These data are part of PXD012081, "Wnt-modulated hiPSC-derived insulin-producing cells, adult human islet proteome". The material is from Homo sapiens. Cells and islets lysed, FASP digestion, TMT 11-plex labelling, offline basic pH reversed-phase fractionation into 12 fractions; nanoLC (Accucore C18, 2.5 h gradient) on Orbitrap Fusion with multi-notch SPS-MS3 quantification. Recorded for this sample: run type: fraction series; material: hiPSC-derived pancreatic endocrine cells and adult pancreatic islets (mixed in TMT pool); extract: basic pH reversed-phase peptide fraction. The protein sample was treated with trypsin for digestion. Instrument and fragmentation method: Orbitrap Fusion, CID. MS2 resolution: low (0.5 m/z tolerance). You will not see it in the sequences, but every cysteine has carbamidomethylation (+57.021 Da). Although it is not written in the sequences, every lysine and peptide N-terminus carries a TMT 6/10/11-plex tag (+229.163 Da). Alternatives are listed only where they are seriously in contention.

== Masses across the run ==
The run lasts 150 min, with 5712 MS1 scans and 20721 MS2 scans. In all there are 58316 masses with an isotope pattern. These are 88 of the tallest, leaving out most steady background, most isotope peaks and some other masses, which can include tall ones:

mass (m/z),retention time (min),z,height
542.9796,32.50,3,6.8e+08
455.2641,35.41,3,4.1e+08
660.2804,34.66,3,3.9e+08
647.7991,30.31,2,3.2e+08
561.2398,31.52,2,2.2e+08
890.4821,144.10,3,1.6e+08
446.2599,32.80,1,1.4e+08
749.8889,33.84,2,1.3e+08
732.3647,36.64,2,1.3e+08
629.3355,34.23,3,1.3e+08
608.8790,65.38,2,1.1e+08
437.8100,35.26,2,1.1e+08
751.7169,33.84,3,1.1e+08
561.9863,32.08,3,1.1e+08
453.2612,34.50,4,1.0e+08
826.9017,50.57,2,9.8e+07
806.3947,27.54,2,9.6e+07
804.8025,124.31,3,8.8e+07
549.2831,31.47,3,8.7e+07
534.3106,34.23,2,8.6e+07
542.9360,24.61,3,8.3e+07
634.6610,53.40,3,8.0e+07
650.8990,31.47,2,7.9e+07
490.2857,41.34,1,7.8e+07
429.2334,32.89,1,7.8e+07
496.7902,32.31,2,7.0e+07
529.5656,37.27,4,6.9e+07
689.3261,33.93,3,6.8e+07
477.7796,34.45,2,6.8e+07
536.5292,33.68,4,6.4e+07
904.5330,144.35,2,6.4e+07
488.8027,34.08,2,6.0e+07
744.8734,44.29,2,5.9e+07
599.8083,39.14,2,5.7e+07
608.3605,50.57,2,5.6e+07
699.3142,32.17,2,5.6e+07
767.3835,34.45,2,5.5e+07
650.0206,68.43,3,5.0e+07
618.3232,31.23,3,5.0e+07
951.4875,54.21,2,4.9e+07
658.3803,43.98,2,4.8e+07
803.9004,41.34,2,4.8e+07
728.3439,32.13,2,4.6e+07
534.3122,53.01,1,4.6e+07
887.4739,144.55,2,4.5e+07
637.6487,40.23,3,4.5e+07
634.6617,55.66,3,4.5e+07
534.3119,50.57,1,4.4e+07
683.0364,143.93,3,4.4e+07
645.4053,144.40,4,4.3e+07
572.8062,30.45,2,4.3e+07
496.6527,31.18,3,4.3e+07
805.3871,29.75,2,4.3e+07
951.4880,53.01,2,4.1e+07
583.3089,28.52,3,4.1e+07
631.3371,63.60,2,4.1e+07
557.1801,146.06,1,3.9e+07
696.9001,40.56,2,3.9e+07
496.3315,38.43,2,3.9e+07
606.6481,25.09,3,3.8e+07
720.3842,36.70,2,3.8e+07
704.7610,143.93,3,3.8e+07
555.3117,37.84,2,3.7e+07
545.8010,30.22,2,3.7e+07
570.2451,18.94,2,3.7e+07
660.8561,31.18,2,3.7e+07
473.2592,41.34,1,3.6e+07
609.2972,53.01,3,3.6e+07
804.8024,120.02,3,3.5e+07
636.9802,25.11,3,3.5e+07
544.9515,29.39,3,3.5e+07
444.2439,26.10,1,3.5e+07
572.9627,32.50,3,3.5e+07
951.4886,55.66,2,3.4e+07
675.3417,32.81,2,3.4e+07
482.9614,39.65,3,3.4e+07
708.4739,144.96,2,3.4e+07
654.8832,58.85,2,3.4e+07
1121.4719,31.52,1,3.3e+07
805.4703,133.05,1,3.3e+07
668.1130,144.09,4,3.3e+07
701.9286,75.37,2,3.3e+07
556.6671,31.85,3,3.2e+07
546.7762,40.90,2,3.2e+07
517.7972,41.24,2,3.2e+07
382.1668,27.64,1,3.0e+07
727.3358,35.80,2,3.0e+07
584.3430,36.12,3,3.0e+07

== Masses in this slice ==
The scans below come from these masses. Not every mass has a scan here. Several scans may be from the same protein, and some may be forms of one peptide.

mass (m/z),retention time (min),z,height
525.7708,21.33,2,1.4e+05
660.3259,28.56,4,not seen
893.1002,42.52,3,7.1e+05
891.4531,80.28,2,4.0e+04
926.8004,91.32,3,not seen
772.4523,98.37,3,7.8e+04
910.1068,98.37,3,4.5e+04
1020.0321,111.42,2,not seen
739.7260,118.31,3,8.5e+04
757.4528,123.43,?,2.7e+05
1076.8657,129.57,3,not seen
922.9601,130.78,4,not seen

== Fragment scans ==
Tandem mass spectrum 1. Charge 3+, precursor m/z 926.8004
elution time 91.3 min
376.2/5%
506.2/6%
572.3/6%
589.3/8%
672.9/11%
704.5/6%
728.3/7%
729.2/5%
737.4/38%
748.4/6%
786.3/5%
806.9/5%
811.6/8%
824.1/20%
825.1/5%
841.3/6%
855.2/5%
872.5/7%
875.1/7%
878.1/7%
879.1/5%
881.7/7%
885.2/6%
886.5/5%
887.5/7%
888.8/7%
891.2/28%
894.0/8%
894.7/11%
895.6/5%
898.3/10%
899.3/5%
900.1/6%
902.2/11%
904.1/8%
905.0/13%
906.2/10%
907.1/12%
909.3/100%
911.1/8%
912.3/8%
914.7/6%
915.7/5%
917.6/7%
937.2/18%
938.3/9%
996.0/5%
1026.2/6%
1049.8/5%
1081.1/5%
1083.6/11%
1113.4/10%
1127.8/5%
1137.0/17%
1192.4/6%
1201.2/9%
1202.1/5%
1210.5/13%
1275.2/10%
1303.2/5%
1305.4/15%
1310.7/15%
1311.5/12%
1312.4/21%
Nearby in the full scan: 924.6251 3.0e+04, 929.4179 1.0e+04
What each peak is: 506.2 (b(2)); 672.9 (y(12)^2+); 737.4 (y(13)^2+); 824.1 (b(6)); 825.1 (b(6) isotope); 841.3 (y(7)-NH3); 898.3 (y(8)-NH3); 899.3 (y(8)-NH3 isotope); 909.3 (a(7)); 912.3 (y(17)-H2O^2+); 937.2 (b(7)); 938.3 (b(7) isotope); 1049.8 (y(20)^2+); 1113.4 (y(10)-NH3); 1137.0 (y(22)^2+); 1201.2 (y(23)^2+ or b(21)-H2O^2+); 1210.5 (b(21)^2+); 1305.4 (b(11))
ID: FESSSGLPGVDETLSQGQSQRPSR (90%)
From: Tyrosine-protein phosphatase non-receptor type 13 (PTPN13, Q12923)

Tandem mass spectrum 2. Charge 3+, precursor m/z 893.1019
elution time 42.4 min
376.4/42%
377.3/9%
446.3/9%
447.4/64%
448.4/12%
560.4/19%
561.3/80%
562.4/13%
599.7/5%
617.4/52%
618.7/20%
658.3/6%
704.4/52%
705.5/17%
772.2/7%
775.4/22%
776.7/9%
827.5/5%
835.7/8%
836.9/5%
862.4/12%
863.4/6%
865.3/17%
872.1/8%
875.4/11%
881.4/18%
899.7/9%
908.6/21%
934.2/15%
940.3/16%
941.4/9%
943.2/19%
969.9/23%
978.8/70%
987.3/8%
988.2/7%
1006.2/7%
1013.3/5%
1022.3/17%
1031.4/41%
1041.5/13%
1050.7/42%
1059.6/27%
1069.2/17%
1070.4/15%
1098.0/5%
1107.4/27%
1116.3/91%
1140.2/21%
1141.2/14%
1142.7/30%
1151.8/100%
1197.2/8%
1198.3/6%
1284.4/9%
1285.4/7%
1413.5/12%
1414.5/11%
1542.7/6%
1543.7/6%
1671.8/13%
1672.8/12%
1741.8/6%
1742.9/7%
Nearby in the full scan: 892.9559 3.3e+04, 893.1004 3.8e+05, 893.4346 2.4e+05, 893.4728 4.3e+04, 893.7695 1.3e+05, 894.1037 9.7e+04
What each peak is: 376.4 (y(1)); 377.3 (y(1) isotope); 446.3 (b(2)); 447.4 (y(2)); 448.4 (y(2) isotope); 560.4 (y(3)); 561.3 (b(3)); 562.4 (b(3) isotope); 617.4 (y(4)); 658.3 (b(4)); 704.4 (y(5)); 705.5 (y(5) isotope); 772.2 (b(13)^2+); 775.4 (y(6)); 827.5 (b(14)-H2O^2+); 862.4 (y(7)); 863.4 (y(7) isotope); 865.3 (b(15)^2+); 899.7 (b(16)-H2O^2+); 908.6 (b(16)^2+); 940.3 (b(7)); 941.4 (b(7) isotope); 943.2 (b(17)-H2O^2+); 978.8 (b(18)-H2O^2+); 987.3 (b(18)^2+); 1031.4 (b(19)^2+); 1041.5 (a(8)); 1116.3 (b(21)^2+); 1142.7 (b(22)-H2O^2+); 1151.8 (b(22)^2+); 1284.4 (b(11)); 1285.4 (b(11) isotope); 1413.5 (b(12)); 1414.5 (b(12) isotope); 1542.7 (b(13)); 1543.7 (b(13) isotope); 1671.8 (b(14)); 1672.8 (b(14) isotope)
ID: SEDPPGQEAGSEEEGSSASGLAK (99%)
From: Clustered mitochondria protein homolog (CLUH, O75153)

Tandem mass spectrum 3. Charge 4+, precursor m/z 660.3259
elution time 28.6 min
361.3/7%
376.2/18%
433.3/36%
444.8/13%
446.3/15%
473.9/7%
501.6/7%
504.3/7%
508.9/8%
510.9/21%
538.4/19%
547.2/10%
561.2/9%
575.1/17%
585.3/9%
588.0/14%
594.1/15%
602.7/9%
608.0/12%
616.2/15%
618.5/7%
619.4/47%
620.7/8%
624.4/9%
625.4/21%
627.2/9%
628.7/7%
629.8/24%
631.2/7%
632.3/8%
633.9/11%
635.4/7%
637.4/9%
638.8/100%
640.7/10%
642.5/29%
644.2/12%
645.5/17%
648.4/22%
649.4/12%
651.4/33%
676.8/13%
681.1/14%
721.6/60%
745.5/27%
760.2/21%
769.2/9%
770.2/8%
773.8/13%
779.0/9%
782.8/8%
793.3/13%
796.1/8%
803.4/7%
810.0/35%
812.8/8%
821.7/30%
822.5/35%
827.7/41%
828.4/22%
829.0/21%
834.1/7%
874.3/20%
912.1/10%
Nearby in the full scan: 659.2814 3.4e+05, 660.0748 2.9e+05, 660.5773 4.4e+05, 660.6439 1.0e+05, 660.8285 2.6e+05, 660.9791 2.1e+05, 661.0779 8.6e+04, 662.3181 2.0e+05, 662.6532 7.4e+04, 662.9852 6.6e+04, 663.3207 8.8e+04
What each peak is: 361.3 (y(3)); 473.9 (b(4)^2+); 510.9 (y(9)^2+); 538.4 (b(5)^2+); 547.2 (y(5)); 588.0 (b(6)^2+); 681.1 (b(8)^2+); 745.5 (b(9)^2+); 810.0 (b(10)^2+); 822.5 (b(18)^3+)
ID: TEKEEVGEEEESTRGEGER (99%)
From: Ubiquitin carboxyl-terminal hydrolase 35 (USP35, Q9P2H5)

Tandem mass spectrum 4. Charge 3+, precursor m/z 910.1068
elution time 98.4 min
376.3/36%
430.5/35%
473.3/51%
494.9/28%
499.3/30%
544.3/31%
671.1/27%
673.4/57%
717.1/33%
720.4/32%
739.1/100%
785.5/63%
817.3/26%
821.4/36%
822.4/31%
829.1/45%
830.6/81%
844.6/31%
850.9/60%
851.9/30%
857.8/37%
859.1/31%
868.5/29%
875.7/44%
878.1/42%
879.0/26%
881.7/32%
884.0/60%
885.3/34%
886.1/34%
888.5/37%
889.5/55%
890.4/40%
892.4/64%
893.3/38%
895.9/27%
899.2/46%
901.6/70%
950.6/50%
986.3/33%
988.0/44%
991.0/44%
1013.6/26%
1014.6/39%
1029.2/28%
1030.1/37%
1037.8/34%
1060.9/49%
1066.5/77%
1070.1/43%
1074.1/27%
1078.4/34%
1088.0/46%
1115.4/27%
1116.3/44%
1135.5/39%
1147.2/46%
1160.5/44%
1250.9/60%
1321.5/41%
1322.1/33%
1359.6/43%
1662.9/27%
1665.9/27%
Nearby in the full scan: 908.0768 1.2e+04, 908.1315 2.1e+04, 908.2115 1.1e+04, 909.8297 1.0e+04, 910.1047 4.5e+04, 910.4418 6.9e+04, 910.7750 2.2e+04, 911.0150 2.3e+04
What each peak is: 494.9 (b(6)^2+); 499.3 (y(4)); 544.3 (b(7)^2+); 671.1 (b(10)^2+); 720.4 (b(11)^2+); 821.4 (y(15)^2+); 829.1 (y(7)); 850.9 (b(13)^2+); 859.1 (b(5)); 886.1 (b(14)^2+); 950.6 (b(15)^2+); 1029.2 (y(9)); 1115.4 (b(18)^2+ or y(20)^2+); 1160.5 (y(10))
ID: RNEDDEVPVGVEMAENTDNPLR (90%)
From: Zinc finger MYM-type protein 4 (ZMYM4, Q5VZL5)

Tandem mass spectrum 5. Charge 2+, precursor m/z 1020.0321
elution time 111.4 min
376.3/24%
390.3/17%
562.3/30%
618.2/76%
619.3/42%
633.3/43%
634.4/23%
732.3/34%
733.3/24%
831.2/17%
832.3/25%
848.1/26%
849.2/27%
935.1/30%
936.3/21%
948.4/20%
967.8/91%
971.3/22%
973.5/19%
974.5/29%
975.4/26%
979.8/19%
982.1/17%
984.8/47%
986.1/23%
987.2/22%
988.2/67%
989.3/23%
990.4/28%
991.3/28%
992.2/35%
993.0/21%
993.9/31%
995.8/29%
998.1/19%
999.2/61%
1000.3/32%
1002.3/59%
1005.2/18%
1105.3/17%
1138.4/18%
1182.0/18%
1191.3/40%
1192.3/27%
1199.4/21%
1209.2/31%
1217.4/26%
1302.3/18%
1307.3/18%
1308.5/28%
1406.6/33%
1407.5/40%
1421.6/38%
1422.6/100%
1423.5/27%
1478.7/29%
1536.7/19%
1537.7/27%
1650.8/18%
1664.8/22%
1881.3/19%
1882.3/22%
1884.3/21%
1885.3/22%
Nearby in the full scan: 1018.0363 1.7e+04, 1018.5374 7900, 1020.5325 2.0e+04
What each peak is: 376.3 (y(1)); 390.3 (b(1)); 562.3 (y(3)); 618.2 (b(3)); 633.3 (y(4)); 634.4 (y(4) isotope); 732.3 (y(5)); 831.2 (y(6)); 848.1 (b(5)); 935.1 (b(6)); 936.3 (b(6) isotope); 974.5 (y(7)-NH3); 991.3 (y(7)); 1191.3 (y(9)); 1192.3 (y(9) isotope); 1307.3 (b(9)); 1406.6 (b(10)); 1421.6 (y(11)); 1536.7 (y(12))
ID: CIDTESLCVVAGEK (99%)
From: Exosome complex component RRP45 (EXOSC9, Q06265)

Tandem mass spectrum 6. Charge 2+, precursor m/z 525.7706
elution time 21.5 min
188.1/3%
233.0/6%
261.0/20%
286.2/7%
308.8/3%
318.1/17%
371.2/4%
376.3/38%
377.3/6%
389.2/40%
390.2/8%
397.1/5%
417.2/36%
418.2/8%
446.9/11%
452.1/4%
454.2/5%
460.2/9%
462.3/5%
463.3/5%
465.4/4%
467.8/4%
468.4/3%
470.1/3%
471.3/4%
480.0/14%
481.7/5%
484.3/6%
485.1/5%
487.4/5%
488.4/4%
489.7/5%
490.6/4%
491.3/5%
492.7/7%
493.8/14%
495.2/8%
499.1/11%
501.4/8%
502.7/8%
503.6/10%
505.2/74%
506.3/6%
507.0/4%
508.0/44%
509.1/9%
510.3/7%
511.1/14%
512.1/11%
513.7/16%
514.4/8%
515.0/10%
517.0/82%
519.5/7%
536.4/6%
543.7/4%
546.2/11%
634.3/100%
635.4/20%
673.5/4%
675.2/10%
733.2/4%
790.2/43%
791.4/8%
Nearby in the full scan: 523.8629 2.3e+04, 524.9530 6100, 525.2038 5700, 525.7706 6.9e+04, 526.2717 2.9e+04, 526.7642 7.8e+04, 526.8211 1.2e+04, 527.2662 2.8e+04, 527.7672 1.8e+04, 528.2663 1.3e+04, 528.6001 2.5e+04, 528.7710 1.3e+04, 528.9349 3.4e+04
What each peak is: no ion series assigned
ID: unknown

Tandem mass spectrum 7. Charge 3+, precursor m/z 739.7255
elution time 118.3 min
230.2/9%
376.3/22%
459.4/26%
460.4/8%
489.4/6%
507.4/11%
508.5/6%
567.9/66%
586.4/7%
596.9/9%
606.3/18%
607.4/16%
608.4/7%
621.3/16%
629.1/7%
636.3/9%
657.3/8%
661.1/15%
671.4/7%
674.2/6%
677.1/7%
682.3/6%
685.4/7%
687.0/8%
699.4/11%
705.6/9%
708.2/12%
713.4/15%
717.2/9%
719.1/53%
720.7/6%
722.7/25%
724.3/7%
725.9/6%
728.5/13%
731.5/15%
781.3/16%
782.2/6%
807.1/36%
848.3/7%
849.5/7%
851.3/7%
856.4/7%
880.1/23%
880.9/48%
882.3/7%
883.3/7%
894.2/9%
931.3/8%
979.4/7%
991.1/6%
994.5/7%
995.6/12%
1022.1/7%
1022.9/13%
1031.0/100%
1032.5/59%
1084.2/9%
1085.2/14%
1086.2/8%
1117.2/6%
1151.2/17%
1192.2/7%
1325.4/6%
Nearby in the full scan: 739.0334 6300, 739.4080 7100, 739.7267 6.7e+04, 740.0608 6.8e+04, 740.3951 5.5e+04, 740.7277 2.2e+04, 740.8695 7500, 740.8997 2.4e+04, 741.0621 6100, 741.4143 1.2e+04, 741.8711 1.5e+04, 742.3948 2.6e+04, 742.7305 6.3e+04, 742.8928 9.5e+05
What each peak is: 230.2 (b(3)^2+); 376.3 (y(1)); 459.4 (b(3)); 460.4 (b(3) isotope); 507.4 (y(2)); 606.3 (b(4) or y(3)); 685.4 (b(10)^2+); 880.1 (y(12)^2+)
ID: GGDFLYSDREIEVMK (70%)
From: Copper homeostasis protein cutC homolog (CUTC, Q9NTM9), if the peptide is right

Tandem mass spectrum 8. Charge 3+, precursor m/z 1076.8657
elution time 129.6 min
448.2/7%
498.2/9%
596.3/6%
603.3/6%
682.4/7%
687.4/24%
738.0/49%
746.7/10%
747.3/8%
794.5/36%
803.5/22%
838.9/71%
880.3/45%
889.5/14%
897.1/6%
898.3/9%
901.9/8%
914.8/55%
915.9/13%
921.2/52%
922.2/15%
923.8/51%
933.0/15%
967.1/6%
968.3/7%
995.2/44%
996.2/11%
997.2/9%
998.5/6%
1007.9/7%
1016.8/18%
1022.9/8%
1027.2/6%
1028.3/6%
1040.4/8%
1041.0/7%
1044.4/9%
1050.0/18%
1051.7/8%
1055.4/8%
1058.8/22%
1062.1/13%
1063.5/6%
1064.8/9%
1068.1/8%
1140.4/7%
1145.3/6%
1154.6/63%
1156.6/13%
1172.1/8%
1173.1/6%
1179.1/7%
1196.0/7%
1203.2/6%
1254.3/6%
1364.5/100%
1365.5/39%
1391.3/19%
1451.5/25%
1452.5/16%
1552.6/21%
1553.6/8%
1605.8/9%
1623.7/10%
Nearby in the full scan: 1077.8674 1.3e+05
What each peak is: 448.2 (y(4)); 498.2 (b(7)^2+); 603.3 (b(9)^2+); 746.7 (b(12)^2+); 803.5 (b(13)^2+ or y(15)-H2O^2+); 838.9 (b(14)^2+); 880.3 (b(15)-H2O^2+); 889.5 (b(15)^2+); 921.2 (y(8)); 922.2 (y(8) isotope); 923.8 (b(16)-H2O^2+); 933.0 (b(16)^2+); 995.2 (b(7)); 996.2 (b(7) isotope); 1007.9 (b(18)-H2O^2+); 1016.8 (b(18)^2+); 1068.1 (y(9)); 1154.6 (b(20)^2+); 1203.2 (b(21)^2+); 1364.5 (y(12)); 1365.5 (y(12) isotope); 1391.3 (b(24)^2+); 1451.5 (y(13)); 1452.5 (y(13) isotope); 1552.6 (y(14)); 1553.6 (y(14) isotope); 1605.8 (b(13)); 1623.7 (y(15))
ID: GEHTQNVPLSVTLATSPAQFPCTDGTDR (90%)
From: Dual E2 ubiquitin-conjugating enzyme/E3 ubiquitin-protein ligase BIRC6 (BIRC6, Q9NR09)

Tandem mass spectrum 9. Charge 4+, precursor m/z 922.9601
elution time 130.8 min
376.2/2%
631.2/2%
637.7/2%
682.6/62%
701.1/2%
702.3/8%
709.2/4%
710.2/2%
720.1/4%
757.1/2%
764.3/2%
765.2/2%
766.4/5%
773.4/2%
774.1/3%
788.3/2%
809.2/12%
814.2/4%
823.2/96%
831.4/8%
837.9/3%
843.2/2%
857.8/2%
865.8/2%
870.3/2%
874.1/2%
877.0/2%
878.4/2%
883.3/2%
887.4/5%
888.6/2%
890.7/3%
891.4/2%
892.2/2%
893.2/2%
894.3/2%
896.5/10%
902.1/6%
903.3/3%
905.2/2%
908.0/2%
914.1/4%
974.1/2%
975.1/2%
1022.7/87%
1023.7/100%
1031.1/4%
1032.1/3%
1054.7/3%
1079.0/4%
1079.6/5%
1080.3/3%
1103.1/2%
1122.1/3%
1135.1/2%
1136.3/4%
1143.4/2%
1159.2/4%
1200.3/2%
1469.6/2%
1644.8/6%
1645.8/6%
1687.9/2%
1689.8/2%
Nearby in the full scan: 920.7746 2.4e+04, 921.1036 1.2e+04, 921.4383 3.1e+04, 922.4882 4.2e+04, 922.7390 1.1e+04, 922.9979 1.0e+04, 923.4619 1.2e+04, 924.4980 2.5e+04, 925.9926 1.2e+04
What each peak is: 376.2 (y(1)); 631.2 (b(3)); 682.6 (y(17)^3+); 702.3 (b(4)); 720.1 (y(18)^3+); 814.2 (b(5)-NH3); 823.2 (b(12)^2+ or b(19)^3+); 902.1 (b(6)); 1022.7 (y(17)^2+); 1031.1 (b(7)); 1079.6 (y(18)^2+); 1080.3 (y(8)); 1159.2 (b(8))
ID: QCLAEAEQDEQLPPELQEEAAAAAQPEHK (90%)
From: HUWE1-associated protein modifying stress responses 1 (HAPSTR1, Q14CZ0)

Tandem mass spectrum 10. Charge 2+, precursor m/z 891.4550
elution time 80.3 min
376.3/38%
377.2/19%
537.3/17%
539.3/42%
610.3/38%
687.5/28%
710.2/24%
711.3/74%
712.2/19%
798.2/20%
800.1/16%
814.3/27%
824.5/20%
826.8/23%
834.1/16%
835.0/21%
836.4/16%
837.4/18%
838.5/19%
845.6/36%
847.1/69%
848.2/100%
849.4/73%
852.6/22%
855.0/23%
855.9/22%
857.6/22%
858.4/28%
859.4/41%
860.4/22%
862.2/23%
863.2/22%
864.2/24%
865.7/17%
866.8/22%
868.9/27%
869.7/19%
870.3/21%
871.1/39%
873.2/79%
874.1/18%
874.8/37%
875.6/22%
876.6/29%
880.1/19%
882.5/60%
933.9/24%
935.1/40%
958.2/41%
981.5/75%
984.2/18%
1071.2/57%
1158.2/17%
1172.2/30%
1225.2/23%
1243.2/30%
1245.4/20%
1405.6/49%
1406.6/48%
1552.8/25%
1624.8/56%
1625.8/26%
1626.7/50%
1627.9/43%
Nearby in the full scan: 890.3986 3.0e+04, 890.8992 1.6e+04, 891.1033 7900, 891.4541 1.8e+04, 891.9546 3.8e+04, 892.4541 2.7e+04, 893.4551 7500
What each peak is: 376.3 (y(1)); 537.3 (b(2)); 539.3 (y(2)); 610.3 (y(3)); 711.3 (y(4) or b(4)); 798.2 (b(5)); 824.5 (y(5)); 882.5 (parent-H2O^2+); 958.2 (b(6)); 984.2 (y(6)); 1071.2 (b(7) or y(7)); 1172.2 (b(8)); 1245.4 (y(9)); 1405.6 (y(10))
ID: FCSSSCITAYK (99%)
From: Zinc finger MYM-type protein 4 (ZMYM4, Q5VZL5)

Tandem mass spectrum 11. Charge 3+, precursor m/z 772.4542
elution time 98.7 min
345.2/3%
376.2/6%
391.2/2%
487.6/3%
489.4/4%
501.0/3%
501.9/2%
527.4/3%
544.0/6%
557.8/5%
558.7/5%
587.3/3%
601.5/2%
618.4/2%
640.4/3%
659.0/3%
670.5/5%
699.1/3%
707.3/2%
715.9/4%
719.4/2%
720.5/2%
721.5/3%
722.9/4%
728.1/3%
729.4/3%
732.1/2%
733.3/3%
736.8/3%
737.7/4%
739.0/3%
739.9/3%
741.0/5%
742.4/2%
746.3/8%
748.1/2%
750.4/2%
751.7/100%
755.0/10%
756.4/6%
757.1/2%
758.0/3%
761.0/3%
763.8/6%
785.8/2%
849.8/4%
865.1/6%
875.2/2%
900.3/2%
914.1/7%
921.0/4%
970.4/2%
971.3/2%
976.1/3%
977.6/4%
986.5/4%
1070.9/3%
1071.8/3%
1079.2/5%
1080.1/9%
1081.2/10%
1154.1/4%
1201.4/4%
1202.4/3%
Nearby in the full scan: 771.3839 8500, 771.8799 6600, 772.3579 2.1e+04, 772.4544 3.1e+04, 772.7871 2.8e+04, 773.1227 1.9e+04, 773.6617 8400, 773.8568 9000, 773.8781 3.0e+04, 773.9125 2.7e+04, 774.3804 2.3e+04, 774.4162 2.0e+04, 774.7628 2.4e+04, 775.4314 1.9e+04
What each peak is: 376.2 (y(1)); 587.3 (b(3)); 618.4 (y(3)); 746.3 (y(4)); 1201.4 (y(8)); 1202.4 (y(8) isotope)
ID: DIEGKLPQTEQELK (99%)
From: Structural maintenance of chromosomes protein 4 (SMC4, Q9NTJ3)

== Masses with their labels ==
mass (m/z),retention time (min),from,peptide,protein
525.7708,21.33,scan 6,unlabelled,-
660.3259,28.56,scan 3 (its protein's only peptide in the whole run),TEKEEVGEEEESTRGEGER,USP35 (rests on one peptide)
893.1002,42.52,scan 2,SEDPPGQEAGSEEEGSSASGLAK,CLUH
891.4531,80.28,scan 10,FCSSSCITAYK,ZMYM4
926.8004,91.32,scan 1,FESSSGLPGVDETLSQGQSQRPSR,PTPN13
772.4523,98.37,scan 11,DIEGKLPQTEQELK,SMC4
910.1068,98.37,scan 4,RNEDDEVPVGVEMAENTDNPLR,ZMYM4
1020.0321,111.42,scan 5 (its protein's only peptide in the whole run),CIDTESLCVVAGEK,EXOSC9 (rests on one peptide)
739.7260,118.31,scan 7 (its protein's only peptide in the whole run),GGDFLYSDREIEVMK (uncertain),"CUTC, if the peptide is right (rests on one peptide)"
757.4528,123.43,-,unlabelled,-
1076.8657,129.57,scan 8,GEHTQNVPLSVTLATSPAQFPCTDGTDR,BIRC6
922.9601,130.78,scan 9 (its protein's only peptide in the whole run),QCLAEAEQDEQLPPELQEEAAAAAQPEHK,HAPSTR1 (rests on one peptide)

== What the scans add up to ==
- Scans 4 and 10: 2 peptides of Zinc finger MYM-type protein 4 (ZMYM4, Q5VZL5). These scans cover residues 512-522 and 1446-1467 of its 1548 residues.